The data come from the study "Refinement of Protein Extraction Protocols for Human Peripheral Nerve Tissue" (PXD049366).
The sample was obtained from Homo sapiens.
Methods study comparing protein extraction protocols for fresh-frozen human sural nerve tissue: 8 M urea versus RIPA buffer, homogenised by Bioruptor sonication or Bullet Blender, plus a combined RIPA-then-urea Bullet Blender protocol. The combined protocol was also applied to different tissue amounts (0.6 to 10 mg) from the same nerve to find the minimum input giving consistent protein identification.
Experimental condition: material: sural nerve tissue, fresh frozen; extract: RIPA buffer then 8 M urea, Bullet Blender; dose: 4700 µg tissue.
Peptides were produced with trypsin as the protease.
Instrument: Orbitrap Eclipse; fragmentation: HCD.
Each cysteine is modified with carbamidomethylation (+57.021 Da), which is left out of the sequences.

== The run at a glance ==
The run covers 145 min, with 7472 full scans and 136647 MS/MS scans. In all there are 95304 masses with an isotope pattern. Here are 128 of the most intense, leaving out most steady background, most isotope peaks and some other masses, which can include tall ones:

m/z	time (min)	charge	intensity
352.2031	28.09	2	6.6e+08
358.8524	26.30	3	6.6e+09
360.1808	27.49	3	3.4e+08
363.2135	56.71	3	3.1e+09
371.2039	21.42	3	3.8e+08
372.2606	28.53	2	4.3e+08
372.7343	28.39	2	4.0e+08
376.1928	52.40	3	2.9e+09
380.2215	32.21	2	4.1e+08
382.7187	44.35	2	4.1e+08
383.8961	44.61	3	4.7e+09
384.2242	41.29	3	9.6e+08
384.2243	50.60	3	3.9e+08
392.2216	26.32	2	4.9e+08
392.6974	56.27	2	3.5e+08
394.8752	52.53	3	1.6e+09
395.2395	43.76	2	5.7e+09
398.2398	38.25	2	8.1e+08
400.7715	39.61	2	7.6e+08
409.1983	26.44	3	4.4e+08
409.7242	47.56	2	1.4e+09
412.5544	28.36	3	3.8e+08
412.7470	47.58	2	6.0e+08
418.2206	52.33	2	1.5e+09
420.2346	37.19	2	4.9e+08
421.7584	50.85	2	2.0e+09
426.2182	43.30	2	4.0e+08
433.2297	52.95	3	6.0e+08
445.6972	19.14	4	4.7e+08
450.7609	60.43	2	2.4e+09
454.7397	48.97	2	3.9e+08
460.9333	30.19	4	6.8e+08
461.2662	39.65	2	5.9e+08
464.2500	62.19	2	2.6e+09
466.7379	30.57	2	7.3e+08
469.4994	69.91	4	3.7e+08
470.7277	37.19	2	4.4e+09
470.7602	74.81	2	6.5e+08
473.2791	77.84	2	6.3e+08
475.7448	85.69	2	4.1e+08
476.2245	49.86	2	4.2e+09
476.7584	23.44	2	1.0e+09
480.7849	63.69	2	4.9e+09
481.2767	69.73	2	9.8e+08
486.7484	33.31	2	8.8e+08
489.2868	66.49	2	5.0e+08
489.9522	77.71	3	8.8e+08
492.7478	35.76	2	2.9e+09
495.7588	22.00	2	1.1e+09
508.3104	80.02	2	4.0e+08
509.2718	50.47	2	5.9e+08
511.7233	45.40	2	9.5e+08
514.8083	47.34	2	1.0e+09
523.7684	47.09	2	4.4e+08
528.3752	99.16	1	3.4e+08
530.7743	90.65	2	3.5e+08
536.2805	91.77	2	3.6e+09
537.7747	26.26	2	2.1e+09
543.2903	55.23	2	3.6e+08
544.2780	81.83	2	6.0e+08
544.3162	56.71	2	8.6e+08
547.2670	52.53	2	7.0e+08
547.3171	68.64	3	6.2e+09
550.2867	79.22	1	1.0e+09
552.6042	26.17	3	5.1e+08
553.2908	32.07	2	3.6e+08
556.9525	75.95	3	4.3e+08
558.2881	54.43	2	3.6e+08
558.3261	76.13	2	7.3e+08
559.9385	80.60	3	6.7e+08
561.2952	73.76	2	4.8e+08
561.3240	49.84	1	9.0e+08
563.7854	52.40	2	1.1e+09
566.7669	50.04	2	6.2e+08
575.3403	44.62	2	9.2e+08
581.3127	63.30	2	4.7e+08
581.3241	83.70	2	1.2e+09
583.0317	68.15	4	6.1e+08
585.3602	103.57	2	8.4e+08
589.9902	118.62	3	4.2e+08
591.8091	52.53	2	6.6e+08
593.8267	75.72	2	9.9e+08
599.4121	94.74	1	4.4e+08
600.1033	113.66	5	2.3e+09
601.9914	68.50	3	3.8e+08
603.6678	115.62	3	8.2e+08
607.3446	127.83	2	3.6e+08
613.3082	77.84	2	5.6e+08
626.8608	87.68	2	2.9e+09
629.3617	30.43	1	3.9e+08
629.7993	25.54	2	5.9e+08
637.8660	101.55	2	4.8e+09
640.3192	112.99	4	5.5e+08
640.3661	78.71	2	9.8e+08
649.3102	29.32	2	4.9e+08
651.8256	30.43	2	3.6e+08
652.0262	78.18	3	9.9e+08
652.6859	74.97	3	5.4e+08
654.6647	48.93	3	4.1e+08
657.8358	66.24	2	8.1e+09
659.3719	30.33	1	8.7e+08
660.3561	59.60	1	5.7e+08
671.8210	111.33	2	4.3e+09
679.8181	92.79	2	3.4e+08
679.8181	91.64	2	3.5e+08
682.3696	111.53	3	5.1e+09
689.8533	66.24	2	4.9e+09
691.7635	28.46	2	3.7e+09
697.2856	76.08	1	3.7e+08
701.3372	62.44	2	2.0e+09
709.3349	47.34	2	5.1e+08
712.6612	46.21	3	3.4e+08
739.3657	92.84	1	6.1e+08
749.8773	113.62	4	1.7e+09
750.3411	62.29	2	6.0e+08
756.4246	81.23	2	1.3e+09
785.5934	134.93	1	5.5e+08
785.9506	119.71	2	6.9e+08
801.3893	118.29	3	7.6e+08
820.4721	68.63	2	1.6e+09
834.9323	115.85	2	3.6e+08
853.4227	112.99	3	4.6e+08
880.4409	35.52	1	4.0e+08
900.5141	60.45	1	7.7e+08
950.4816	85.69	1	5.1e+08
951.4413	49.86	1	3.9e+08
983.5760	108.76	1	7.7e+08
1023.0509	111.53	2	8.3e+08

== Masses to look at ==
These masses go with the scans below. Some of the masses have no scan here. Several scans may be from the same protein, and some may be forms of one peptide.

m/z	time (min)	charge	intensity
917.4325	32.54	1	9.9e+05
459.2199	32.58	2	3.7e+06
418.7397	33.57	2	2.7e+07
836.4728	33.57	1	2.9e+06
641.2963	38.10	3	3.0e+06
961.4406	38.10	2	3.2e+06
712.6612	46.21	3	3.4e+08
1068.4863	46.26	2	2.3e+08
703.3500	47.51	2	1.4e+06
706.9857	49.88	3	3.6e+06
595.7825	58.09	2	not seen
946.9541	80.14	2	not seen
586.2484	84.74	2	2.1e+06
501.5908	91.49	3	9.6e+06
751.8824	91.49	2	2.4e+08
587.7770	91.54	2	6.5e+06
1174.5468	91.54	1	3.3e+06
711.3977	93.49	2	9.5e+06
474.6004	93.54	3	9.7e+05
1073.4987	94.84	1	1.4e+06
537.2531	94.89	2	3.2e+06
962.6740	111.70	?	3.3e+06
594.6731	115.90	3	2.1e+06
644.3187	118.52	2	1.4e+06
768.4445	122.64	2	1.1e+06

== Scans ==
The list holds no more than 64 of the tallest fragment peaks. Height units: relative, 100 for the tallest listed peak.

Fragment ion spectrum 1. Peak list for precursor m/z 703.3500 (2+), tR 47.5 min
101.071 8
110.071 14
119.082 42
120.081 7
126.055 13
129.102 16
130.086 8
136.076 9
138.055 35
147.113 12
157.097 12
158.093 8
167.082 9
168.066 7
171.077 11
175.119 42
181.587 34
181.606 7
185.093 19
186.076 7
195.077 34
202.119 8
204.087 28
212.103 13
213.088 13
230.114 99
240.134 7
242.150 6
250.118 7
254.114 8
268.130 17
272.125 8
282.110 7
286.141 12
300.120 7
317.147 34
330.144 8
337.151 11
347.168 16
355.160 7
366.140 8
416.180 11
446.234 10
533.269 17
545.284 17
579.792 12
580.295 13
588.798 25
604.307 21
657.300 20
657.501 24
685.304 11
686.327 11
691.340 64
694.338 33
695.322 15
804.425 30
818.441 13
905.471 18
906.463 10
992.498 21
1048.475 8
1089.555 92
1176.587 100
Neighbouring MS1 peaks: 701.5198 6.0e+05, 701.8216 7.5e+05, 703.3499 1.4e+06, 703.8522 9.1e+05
Fragment matches: y1 (175.119); y3 (347.168); y4 (446.234); y5 (533.269); y6 (604.307); y7 (691.340); y8 (804.425); y9 (905.471); y10 (992.498); y11 (1089.555); y11²⁺ (545.284); y12 (1176.587); y12²⁺ (588.798); b2 (230.114); b3 (317.147); y1-NH3 (158.093); y3-NH3 (330.144); y12-H2O²⁺ (579.792); b2-H2O (212.103); b2-NH3 (213.088); b3-NH3 (300.120); a2 (202.119); internal-VG-CO (129.102); internal-VG (157.097); internal-SP-H2O (167.082); internal-SP (185.093); internal-SPS-H2O (254.114); internal-PST-H2O (268.130); internal-SPS (272.125); internal-PST (286.141); immonium Q (101.071); y12-H2O²⁺+i (580.295)
ID: TQSPSTLSASVGDR - confident, 99%

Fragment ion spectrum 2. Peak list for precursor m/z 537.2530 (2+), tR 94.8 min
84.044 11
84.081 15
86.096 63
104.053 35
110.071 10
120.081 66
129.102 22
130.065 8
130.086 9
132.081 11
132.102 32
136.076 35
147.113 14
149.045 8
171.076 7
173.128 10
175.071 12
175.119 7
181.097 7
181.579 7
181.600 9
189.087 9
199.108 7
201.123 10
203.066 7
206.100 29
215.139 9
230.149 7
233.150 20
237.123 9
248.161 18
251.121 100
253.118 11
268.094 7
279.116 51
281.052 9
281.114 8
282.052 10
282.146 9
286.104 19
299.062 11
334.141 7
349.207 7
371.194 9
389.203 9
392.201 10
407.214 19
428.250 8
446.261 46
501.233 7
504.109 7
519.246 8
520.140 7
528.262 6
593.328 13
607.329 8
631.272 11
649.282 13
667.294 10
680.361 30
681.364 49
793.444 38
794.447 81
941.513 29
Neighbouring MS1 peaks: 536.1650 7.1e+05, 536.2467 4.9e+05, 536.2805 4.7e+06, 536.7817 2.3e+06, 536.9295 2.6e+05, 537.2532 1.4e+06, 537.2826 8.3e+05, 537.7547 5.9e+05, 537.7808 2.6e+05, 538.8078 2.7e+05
Fragment matches: y1 (132.102); y2 (233.150); y4 (407.214); y6 (607.329); b2 (203.066); b6 (667.294); y2-H2O (215.139); y4-H2O (389.203); b3-H2O (286.104); b6-H2O (649.282); a2 (175.071); immonium L/I (86.096); immonium Y (136.076)
ID: DSTYSLSSTL - confident, 99%

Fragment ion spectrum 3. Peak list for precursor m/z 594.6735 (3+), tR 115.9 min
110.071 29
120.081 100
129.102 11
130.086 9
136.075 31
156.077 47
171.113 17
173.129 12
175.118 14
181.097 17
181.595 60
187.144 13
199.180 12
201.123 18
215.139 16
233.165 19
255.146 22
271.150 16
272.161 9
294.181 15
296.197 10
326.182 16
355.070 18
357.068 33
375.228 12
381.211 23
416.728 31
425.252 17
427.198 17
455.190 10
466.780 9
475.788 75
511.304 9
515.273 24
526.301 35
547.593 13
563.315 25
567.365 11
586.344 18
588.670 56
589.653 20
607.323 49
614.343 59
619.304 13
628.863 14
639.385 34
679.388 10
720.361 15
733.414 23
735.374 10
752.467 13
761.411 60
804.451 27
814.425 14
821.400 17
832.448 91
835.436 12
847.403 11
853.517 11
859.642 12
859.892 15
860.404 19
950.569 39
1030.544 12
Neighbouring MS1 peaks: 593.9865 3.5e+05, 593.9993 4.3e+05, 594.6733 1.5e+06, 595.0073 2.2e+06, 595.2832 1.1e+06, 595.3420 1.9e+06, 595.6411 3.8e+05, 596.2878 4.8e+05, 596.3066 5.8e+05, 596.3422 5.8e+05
Fragment matches: y1 (156.077); y2 (255.146); y3 (326.182); y4 (425.252); y5 (526.301); y6 (639.385); y7 (752.467); y8 (853.517); y9 (950.569); y9²⁺ (475.788); y10²⁺ (511.304); b2 (271.150); b4 (515.273); b5 (614.343); b6 (761.411); b6²⁺ (381.211); b7 (832.448); b7²⁺ (416.728); b9 (1030.544); b11²⁺ (628.863); b12²⁺ (679.388); y9-H2O²⁺ (466.780); y15-H2O²⁺ (804.451); b10-H2O²⁺ (563.315); a5 (586.344); a6 (733.414); precursor-H2O³⁺ (588.670); internal-VA (171.113); internal-TV-CO (173.129); internal-TL-CO (187.144); internal-TV (201.123); internal-TL (215.139); internal-TVA (272.161); immonium H (110.071); immonium F (120.081)
ID: RNPFVFAPTLLTVAVH - confident, 99%

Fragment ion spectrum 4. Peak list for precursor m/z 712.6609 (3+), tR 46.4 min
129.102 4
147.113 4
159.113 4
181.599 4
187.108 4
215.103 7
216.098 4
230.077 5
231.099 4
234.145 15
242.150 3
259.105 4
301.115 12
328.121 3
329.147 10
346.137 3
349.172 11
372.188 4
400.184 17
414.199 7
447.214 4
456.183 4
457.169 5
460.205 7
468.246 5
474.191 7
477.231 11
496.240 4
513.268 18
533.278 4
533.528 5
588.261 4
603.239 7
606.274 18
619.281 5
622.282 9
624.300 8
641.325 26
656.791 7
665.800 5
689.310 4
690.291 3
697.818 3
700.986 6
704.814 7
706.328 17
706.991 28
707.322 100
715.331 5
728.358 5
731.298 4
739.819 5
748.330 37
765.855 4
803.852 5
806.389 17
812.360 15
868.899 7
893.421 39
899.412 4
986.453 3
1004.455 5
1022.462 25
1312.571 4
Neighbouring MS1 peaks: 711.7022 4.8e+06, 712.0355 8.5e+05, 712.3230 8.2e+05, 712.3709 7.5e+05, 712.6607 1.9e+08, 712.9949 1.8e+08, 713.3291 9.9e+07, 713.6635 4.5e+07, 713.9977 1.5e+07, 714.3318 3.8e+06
Fragment matches: y1 (147.113); y2 (234.145); y3 (349.172); y4 (477.231); y5 (606.274); y6 (707.322); y7 (806.389); y8 (893.421); y8²⁺ (447.214); y9 (1022.462); y11²⁺ (619.281); y13²⁺ (704.814); y14²⁺ (748.330); y15²⁺ (812.360); y16²⁺ (868.899); b2 (215.103); b3 (329.147); b4 (400.184); b5 (513.268); b6 (641.325); b7 (728.358); b10 (986.453); y1-H2O (129.102); y4-NH3 (460.205); y5-H2O (588.261); y6-H2O (689.310); y6-NH3 (690.291); y9-H2O (1004.455); y14-NH3²⁺ (739.819); y15-NH3²⁺ (803.852); b5-NH3 (496.240); b6-NH3 (624.300); b13-H2O (1312.571); a2 (187.108); a4 (372.188); precursor-NH3³⁺ (706.991); internal-QS (216.098); internal-DN (230.077); internal-TE (231.099); internal-LQ (242.150); internal-SGN (259.105); internal-DNA (301.115); internal-SGNS (346.137); internal-DNAL (414.199)
ID: VDNALQSGNSQESVTEQDSK - confident, 99%

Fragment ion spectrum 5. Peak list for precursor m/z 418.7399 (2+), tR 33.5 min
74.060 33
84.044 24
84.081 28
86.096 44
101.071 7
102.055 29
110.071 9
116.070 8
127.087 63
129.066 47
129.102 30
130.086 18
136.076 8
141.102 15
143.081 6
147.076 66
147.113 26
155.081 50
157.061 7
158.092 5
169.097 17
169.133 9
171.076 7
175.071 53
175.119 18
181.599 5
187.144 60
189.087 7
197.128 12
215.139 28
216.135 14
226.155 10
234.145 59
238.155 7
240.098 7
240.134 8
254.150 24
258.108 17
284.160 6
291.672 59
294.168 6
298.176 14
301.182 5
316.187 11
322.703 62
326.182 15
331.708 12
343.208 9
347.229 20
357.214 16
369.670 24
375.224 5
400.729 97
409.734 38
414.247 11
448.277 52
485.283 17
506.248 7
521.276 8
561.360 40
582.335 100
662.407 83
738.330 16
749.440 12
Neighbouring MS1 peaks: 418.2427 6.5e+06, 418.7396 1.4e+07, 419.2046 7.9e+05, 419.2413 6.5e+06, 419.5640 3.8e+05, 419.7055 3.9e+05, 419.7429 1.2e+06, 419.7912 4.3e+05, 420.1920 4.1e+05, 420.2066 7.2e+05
Fragment matches: y1 (147.113); y2 (234.145); y3 (347.229); y4 (448.277); y5 (561.360); y6 (662.407); y6²⁺ (331.708); y7 (749.440); y7²⁺ (375.224); b2 (175.071); y1-H2O (129.102); y1-NH3 (130.086); y2-H2O (216.135); y6-H2O²⁺ (322.703); b2-H2O (157.061); b3-H2O (258.108); a2 (147.076); precursor-H2O²⁺ (409.734); internal-TLT-H2O (298.176); internal-TLT (316.187); immonium T (74.060); immonium K-NH3 (84.081); immonium L/I (86.096)
ID: SSTLTLSK - confident, 99%

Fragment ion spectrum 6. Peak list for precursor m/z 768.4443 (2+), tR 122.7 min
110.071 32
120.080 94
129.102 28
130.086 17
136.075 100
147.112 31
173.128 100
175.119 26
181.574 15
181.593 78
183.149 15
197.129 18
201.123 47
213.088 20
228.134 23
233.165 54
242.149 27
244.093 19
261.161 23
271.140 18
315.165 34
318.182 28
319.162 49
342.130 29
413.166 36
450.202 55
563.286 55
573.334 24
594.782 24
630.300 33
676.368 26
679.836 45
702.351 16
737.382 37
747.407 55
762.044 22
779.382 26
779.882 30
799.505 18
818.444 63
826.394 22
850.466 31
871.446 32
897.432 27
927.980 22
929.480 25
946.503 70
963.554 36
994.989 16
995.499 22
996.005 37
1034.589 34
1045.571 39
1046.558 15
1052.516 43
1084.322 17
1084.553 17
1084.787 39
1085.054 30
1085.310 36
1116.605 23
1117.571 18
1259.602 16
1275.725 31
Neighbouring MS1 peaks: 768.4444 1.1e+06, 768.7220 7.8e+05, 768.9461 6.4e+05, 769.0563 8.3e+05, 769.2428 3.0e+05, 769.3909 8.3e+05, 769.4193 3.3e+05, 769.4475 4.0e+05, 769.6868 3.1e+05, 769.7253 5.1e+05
Fragment matches: y1 (147.112); y6 (737.382); y7 (850.466); y8 (963.554); y9 (1034.589); y12 (1275.725); b2 (261.161); b3 (318.182); b6 (573.334); b8 (799.505); y1-H2O (129.102); y1-NH3 (130.086); a2 (233.165); internal-LGA (242.149); immonium F (120.080); immonium Y (136.075)
ID: FLGALALIYNEALK - confident, 99%

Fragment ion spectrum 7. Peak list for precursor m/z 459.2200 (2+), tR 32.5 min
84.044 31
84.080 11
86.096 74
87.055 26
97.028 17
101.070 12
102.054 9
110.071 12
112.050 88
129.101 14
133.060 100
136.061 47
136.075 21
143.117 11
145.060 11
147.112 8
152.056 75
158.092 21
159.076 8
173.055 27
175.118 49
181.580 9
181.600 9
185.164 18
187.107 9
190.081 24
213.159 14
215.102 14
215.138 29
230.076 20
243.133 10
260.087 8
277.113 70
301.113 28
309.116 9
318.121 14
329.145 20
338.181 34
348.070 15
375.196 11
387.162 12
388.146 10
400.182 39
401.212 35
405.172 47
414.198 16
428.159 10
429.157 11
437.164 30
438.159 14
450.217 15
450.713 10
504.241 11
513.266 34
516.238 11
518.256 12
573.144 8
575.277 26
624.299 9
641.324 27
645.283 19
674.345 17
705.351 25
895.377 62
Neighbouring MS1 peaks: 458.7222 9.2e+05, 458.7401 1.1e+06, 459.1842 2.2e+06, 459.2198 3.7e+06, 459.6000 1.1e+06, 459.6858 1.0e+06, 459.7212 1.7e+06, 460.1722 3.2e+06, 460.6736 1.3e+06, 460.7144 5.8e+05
Relative to scan 4, the neutral mass is about 1218.54 Da lighter. Shared peaks include that scan's b2, b3, b4, b5 and b6.
Fragment matches: y1 (133.060); y2 (190.081); y3 (277.113); y4 (405.172); y5 (518.256); b2 (215.102); b3 (329.145); b4 (400.182); b5 (513.266); b6 (641.324); y2-NH3 (173.055); y3-NH3 (260.087); y4-H2O (387.162); y4-NH3 (388.146); b6-NH3 (624.299); a2 (187.107); precursor-H2O²⁺ (450.217); internal-DNA (301.113); internal-DNAL (414.198); immonium Q-NH3 (84.044); immonium L/I (86.096); immonium N (87.055); immonium Q (101.070)
ID: VDNALQSGN - confident, 99%

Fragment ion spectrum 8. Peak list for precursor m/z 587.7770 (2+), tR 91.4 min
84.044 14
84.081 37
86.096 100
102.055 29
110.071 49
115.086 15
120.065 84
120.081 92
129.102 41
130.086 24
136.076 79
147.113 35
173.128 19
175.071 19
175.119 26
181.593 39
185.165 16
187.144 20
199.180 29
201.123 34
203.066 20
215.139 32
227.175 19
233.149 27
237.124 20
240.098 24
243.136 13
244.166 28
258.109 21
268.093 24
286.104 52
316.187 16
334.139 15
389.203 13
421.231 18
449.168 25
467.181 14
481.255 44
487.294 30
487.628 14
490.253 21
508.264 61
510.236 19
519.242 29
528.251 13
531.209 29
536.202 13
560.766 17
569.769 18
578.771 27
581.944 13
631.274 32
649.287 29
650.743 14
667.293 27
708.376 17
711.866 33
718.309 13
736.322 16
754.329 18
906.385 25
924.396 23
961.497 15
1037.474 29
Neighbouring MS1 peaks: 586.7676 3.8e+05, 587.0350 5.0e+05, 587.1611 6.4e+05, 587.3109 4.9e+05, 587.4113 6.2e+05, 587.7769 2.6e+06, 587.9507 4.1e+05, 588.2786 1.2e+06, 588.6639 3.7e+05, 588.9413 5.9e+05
Compared with scan 2, this peptide measures about 101.05 Da heavier. Shared peaks include that scan's b2 and b6. Shifted by that mass: scan 2's y1 to 233.149 (y2 here), y4 to 508.264 (y5 here), y6 to 708.376 (y7 here).
Fragment matches: y1 (120.065); y2 (233.149); y4 (421.231); y5 (508.264); y7 (708.376); b2 (203.066); b4 (467.181); b6 (667.293); b7 (754.329); y1-H2O (102.055); y2-H2O (215.139); y3-H2O (316.187); y5-H2O (490.253); b3-H2O (286.104); b4-H2O (449.168); b5-H2O (536.202); b6-H2O (649.287); b7-H2O (736.322); b9-H2O (924.396); b10-H2O (1037.474); a2 (175.071); precursor-H2O²⁺ (578.771); internal-SL-CO (173.128); internal-SL (201.123); internal-LSST (389.203); immonium L/I (86.096); immonium Y (136.076)
ID: DSTYSLSSTLT - confident, 99%

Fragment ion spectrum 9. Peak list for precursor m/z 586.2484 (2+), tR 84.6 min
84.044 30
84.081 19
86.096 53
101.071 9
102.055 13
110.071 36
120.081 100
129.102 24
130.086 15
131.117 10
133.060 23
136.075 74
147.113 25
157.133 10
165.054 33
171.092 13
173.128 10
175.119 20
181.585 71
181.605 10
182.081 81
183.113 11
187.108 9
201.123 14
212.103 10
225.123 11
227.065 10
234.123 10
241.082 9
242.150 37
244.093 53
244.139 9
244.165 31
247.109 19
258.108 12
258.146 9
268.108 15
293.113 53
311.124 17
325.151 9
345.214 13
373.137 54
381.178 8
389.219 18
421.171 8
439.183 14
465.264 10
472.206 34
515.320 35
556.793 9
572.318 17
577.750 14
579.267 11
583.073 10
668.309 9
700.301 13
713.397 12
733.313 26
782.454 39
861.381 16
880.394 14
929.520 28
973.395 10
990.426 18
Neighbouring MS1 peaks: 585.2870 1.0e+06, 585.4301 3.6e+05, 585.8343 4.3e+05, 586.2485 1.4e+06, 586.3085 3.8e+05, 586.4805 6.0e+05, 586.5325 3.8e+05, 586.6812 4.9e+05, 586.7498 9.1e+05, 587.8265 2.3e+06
Fragment matches: y1 (182.081); y2 (311.124); y3 (439.183); y5 (700.301); b2 (244.093); b3 (373.137); b4 (472.206); b6 (733.313); b7 (861.381); b8 (990.426); y2-H2O (293.113); y3-H2O (421.171); b2-NH3 (227.065); b8-NH3 (973.395); immonium E-H2O (84.044); immonium Q (101.071); immonium E (102.055); immonium F (120.081); immonium Y (136.075)
ID: DQEVNFQEY - confident, 99%

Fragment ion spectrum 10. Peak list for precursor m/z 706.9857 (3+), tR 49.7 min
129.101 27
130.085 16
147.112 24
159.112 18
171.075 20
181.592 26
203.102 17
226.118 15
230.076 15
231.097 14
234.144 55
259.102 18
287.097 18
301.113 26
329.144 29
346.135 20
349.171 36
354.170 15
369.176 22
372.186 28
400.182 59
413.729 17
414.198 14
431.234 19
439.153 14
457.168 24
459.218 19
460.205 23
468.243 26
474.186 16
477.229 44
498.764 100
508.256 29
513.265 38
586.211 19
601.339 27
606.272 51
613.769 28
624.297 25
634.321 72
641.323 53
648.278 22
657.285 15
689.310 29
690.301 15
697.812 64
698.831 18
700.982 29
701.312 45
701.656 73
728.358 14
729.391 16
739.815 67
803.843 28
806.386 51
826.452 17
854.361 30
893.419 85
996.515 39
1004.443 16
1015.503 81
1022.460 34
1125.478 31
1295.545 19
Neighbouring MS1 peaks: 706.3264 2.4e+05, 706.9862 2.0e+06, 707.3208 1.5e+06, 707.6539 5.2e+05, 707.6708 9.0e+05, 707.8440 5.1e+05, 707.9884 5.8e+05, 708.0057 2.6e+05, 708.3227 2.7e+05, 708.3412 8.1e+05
Compared with scan 4, the neutral mass is about 17.03 Da lighter. The peaks in common include scan 4's y1, y2, y3, y4, y5, y7, y8 and y9. Moved by the same mass, divided by the ion's charge: that scan's y14²⁺ to 739.815, y15²⁺ to 803.843.
Fragment matches: y1 (147.112); y2 (234.144); y3 (349.171); y4 (477.229); y5 (606.272); y7 (806.386); y8 (893.419); y9 (1022.460); y14²⁺ (739.815); y15²⁺ (803.843); b3 (329.144); b4 (400.182); b5 (513.265); b6 (641.323); b7 (728.358); y1-H2O (129.101); y1-NH3 (130.085); y4-H2O (459.218); y4-NH3 (460.205); y6-H2O (689.310); y9-H2O (1004.443); b6-NH3 (624.297); b13-H2O (1295.545); a4 (372.186); precursor-H2O³⁺ (700.982); precursor-NH3³⁺ (701.312); internal-TE-CO (203.102); internal-DN (230.076); internal-TE (231.097); internal-DNA (301.113); internal-DNAL (414.198)
ID: VDNALQSGN[-17.0265]SQESVTEQDSK - possible, 55% or VDNALQSGNSQ[-17.0265]ESVTEQDSK - unlikely, 15% or none of these - unlikely, 30%

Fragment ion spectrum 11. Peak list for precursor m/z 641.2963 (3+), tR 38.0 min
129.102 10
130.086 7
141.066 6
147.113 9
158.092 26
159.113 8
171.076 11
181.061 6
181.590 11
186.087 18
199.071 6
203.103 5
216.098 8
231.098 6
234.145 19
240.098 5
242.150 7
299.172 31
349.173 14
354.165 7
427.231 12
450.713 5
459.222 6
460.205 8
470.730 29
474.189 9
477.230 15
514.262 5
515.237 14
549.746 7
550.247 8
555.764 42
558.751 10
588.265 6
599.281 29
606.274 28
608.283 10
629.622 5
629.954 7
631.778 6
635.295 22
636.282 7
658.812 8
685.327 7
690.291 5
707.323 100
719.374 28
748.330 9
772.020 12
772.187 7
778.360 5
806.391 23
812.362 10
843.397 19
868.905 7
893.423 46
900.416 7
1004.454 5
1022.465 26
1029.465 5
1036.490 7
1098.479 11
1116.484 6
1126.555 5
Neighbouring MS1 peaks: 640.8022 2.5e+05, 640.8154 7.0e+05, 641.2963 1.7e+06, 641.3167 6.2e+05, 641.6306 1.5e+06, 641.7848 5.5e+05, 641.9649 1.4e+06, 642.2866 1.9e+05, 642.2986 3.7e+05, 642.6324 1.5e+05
Compared with scan 4, the neutral mass is about 214.09 Da lighter. The peaks in common include that scan's y5, y6, y7, y8, y9, y14²⁺, y15²⁺ and y16²⁺. Moved by the same mass: scan 4's b4 to 186.087 (b2 here), b5 to 299.172 (b3 here), b6 to 427.231 (b4 here), b7 to 514.262 (b5 here).
Fragment matches: y1 (147.113); y2 (234.145); y3 (349.173); y4 (477.230); y5 (606.274); y6 (707.323); y6²⁺ (354.165); y7 (806.391); y8 (893.423); y9 (1022.465); y14²⁺ (748.330); y15²⁺ (812.362); y16²⁺ (868.905); b2 (186.087); b3 (299.172); b4 (427.231); b5 (514.262); b7 (685.327); b9 (900.416); b10 (1029.465); b11 (1116.484); y1-H2O (129.102); y1-NH3 (130.086); y4-H2O (459.222); y4-NH3 (460.205); y5-H2O (588.265); y6-NH3 (690.291); y9-H2O (1004.454); b11-H2O (1098.479); a2 (158.092); precursor-H2O³⁺ (635.295); internal-TE-CO (203.103); internal-QS (216.098); internal-TE (231.098); internal-LQ (242.150)
ID: NALQSGNSQESVTEQDSK - confident, 99%

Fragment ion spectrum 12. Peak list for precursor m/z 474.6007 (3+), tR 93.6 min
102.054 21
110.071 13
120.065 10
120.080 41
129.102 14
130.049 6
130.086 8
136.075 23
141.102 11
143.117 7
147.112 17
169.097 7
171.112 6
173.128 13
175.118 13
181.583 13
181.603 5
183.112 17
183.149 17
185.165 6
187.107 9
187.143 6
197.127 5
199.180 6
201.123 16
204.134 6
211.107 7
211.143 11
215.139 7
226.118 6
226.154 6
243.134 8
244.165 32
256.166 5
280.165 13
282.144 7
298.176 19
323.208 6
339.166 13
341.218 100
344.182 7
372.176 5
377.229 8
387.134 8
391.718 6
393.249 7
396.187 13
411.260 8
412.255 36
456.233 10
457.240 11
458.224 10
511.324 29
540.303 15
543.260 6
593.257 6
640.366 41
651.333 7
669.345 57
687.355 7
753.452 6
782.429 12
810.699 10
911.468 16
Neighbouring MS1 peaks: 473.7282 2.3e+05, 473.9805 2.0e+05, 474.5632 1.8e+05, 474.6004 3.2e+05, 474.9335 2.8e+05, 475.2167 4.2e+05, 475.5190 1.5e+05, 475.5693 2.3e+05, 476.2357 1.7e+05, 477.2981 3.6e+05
Fragment matches: y1 (147.112); y2 (244.165); y3 (341.218); y3²⁺ (171.112); y4 (412.255); y5 (511.324); y5²⁺ (256.166); y6 (640.366); y7 (753.452); y7²⁺ (377.229); b2 (211.143); b3 (298.176); b4 (411.260); b5 (540.303); b6 (669.345); b7 (782.429); b8 (911.468); y1-H2O (129.102); y1-NH3 (130.086); y2-H2O (226.154); y3-H2O (323.208); b3-H2O (280.165); b4-H2O (393.249); b6-H2O (651.333); a2 (183.149); internal-AP-CO (141.102); internal-AP (169.097); internal-LS-CO (173.128); internal-LS-H2O (183.112); internal-LS (201.123); internal-IE-CO (215.139); internal-IE (243.134); internal-IEE (372.176); immonium E (102.054)
ID: PLSIEEIEVAPPK - confident, 99%

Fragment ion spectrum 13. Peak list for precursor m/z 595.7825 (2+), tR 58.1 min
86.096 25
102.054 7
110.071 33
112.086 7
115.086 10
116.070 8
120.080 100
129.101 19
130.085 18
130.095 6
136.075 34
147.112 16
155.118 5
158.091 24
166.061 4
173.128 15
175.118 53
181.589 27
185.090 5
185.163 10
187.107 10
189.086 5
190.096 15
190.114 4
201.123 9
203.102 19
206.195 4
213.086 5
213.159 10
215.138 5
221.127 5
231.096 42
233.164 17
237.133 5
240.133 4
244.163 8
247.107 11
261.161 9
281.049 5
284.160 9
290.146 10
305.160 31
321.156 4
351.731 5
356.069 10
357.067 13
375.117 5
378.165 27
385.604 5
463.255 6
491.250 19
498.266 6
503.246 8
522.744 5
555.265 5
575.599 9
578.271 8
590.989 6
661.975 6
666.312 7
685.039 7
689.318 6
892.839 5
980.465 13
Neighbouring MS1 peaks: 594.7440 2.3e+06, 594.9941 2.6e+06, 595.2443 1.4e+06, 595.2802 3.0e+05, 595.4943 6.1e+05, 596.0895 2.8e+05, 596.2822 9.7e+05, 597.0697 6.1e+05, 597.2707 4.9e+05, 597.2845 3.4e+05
Fragment matches: no ion series assigned
ID: none found

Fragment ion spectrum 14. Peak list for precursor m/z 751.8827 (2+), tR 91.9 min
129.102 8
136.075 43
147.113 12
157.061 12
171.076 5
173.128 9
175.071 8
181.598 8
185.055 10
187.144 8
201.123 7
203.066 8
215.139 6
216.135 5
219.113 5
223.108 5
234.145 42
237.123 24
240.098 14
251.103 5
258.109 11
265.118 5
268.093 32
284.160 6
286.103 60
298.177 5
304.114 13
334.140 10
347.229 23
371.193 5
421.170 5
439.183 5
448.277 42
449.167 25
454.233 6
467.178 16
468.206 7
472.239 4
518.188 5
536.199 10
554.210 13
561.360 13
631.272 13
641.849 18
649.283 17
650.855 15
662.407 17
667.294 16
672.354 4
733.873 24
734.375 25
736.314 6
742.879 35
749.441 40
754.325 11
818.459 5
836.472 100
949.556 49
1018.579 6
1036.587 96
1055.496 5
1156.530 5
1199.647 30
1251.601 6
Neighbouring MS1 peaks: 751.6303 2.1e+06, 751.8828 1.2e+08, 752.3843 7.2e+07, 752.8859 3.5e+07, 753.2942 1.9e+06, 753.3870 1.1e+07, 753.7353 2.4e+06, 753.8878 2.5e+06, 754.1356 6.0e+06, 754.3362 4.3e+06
Relative to scan 8, the neutral mass is about 328.21 Da heavier. The peaks in common include that scan's b2, b4, b6 and b7. Moved by the same mass: scan 8's y1 to 448.277 (y4 here), y2 to 561.360 (y5 here), y4 to 749.441 (y7 here), y5 to 836.472 (y8 here), y7 to 1036.587 (y10 here).
Fragment matches: y1 (147.113); y2 (234.145); y3 (347.229); y4 (448.277); y5 (561.360); y6 (662.407); y7 (749.441); y8 (836.472); y9 (949.556); y10 (1036.587); y11 (1199.647); y12²⁺ (650.855); b2 (203.066); b3 (304.114); b4 (467.178); b5 (554.210); b6 (667.294); b7 (754.325); b10 (1055.496); b11 (1156.530); y1-H2O (129.102); y2-H2O (216.135); y8-H2O (818.459); y10-H2O (1018.579); y12-H2O²⁺ (641.849); b2-H2O (185.055); b3-H2O (286.103); b4-H2O (449.167); b5-H2O (536.199); b6-H2O (649.283); b7-H2O (736.314); b12-H2O (1251.601); a2 (175.071); a4 (439.183); precursor-H2O²⁺ (742.879); internal-SL-CO (173.128); internal-TL-CO (187.144); internal-SL (201.123); internal-TL (215.139); internal-YS-CO (223.108); internal-TY-CO (237.123); internal-YS (251.103); internal-TY (265.118); immonium Y (136.075)
ID: DSTYSLSSTLTLSK - confident, 99%

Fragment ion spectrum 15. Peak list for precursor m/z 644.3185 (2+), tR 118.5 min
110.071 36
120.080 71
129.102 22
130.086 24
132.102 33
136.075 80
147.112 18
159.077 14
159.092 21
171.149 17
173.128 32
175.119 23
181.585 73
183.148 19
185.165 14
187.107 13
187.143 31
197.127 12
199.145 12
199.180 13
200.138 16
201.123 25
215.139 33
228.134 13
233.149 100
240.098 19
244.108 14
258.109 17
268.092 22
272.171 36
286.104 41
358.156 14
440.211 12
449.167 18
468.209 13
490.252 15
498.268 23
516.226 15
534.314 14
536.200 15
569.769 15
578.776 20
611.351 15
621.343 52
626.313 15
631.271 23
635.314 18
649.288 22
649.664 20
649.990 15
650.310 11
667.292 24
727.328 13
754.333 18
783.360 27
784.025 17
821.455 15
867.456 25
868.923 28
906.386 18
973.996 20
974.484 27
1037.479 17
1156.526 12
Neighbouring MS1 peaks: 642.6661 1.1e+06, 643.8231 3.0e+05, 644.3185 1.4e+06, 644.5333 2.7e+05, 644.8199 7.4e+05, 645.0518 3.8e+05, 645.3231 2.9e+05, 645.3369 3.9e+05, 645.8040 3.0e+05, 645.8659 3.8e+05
Compared with scan 8, the neutral mass is about 113.08 Da heavier. Shared peaks include that scan's b6 and b7. Shifted by that mass: that scan's y1 to 233.149 (y2 here), y4 to 534.314 (y5 here), y5 to 621.343 (y6 here), y7 to 821.455 (y8 here).
Fragment matches: y1 (132.102); y2 (233.149); y5 (534.314); y6 (621.343); y8 (821.455); b6 (667.292); b7 (754.333); b11 (1156.526); y2-H2O (215.139); b3-H2O (286.104); b4-H2O (449.167); b5-H2O (536.200); b6-H2O (649.288); b10-H2O (1037.479); precursor-H2O²⁺ (635.314); immonium Y (136.075)
ID: DSTYSLSSTLTL - likely, 80% or none of these - unlikely, 20%

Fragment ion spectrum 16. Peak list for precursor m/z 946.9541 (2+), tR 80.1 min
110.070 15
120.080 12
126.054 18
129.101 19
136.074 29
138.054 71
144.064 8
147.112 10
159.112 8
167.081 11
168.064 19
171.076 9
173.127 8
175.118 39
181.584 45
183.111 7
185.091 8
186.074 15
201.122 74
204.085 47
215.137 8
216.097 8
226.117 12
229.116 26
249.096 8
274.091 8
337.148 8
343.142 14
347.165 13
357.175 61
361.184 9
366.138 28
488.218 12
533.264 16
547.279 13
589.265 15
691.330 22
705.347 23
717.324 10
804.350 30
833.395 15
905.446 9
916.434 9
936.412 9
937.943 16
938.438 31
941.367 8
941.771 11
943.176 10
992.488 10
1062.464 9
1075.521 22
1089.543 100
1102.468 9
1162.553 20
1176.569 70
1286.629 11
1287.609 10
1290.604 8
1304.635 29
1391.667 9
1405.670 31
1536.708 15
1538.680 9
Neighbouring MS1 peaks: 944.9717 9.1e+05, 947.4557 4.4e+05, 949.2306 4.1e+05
Relative to scan 1, this peptide measures about 487.21 Da heavier. Recurring here: that scan's y1, y3, y5, y7, y10, y11 and y12. Shifted by that mass: scan 1's b2 to 717.324 (b6 here), b3 to 804.350 (b7 here).
Fragment matches: y1 (175.118); y3 (347.165); y5 (533.264); y7 (691.330); y10 (992.488); y11 (1089.543); y12 (1176.569); y13 (1304.635); y14 (1405.670); y15 (1536.708); b2 (229.116); b3 (357.175); b4 (488.218); b5 (589.265); b6 (717.324); b7 (804.350); y13-H2O (1286.629); y13-NH3 (1287.609); a2 (201.122); precursor-H2O²⁺ (937.943); precursor-NH3²⁺ (938.438); internal-SP-H2O (167.081); internal-SP (185.091); internal-TL (215.137); internal-QS (216.097)
ID: DIQMTQSPSTLSASVGDR - confident, 99%

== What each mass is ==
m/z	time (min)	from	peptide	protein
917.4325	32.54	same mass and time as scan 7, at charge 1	VDNALQSGN	Immunoglobulin kappa light chain (P0DOX7) (or a close relative)
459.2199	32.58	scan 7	VDNALQSGN	Immunoglobulin kappa light chain (P0DOX7) (or a close relative)
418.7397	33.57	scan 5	SSTLTLSK	Immunoglobulin kappa light chain (P0DOX7) (or a close relative)
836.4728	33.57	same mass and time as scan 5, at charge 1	SSTLTLSK	Immunoglobulin kappa light chain (P0DOX7) (or a close relative)
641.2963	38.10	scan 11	NALQSGNSQESVTEQDSK	Immunoglobulin kappa light chain (P0DOX7) (or a close relative)
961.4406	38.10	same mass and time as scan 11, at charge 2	NALQSGNSQESVTEQDSK	Immunoglobulin kappa light chain (P0DOX7) (or a close relative)
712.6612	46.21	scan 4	VDNALQSGNSQESVTEQDSK	Immunoglobulin kappa light chain (P0DOX7) (or a close relative)
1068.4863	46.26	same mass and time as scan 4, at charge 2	VDNALQSGNSQESVTEQDSK	Immunoglobulin kappa light chain (P0DOX7) (or a close relative)
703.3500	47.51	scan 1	TQSPSTLSASVGDR	Immunoglobulin kappa light chain (P0DOX7) (or a close relative)
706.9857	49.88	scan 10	VDNALQSGN[-17.0265]SQESVTEQDSK (uncertain)	Immunoglobulin kappa light chain (P0DOX7) (or a close relative), if the peptide is right
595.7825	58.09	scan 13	unknown	-
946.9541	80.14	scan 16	DIQMTQSPSTLSASVGDR	Immunoglobulin kappa light chain (P0DOX7) (or a close relative)
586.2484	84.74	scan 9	DQEVNFQEY	S100A6
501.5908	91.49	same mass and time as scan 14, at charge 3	DSTYSLSSTLTLSK	Immunoglobulin kappa light chain (P0DOX7) (or a close relative)
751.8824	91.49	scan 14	DSTYSLSSTLTLSK	Immunoglobulin kappa light chain (P0DOX7) (or a close relative)
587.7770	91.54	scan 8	DSTYSLSSTLT	Immunoglobulin kappa light chain (P0DOX7) (or a close relative)
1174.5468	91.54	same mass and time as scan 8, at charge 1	DSTYSLSSTLT	Immunoglobulin kappa light chain (P0DOX7) (or a close relative)
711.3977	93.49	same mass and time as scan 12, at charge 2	PLSIEEIEVAPPK	ADH5
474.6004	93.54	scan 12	PLSIEEIEVAPPK	ADH5
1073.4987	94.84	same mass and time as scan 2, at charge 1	DSTYSLSSTL	Immunoglobulin kappa light chain (P0DOX7) (or a close relative)
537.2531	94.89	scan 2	DSTYSLSSTL	Immunoglobulin kappa light chain (P0DOX7) (or a close relative)
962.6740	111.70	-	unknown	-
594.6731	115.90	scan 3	RNPFVFAPTLLTVAVH	AFM
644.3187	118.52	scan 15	DSTYSLSSTLTL (uncertain)	Immunoglobulin kappa light chain (P0DOX7) (or a close relative), if the peptide is right
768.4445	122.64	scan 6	FLGALALIYNEALK	S100A6

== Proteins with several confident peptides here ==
- Scans 1, 2, 4, 5, 7, 8, 11, 14 and 16: 9 peptides of Immunoglobulin kappa light chain (P0DOX7). These scans cover residues 1-18 and 150-183 of its 214 residues. Each could also come from a close relative. Scans 10 and 15 may belong here too.
- Scans 6 and 9: 2 peptides of Protein S100-A6 (S100A6, P06703). These scans cover residues 65-73 and 76-89 of its 90 residues.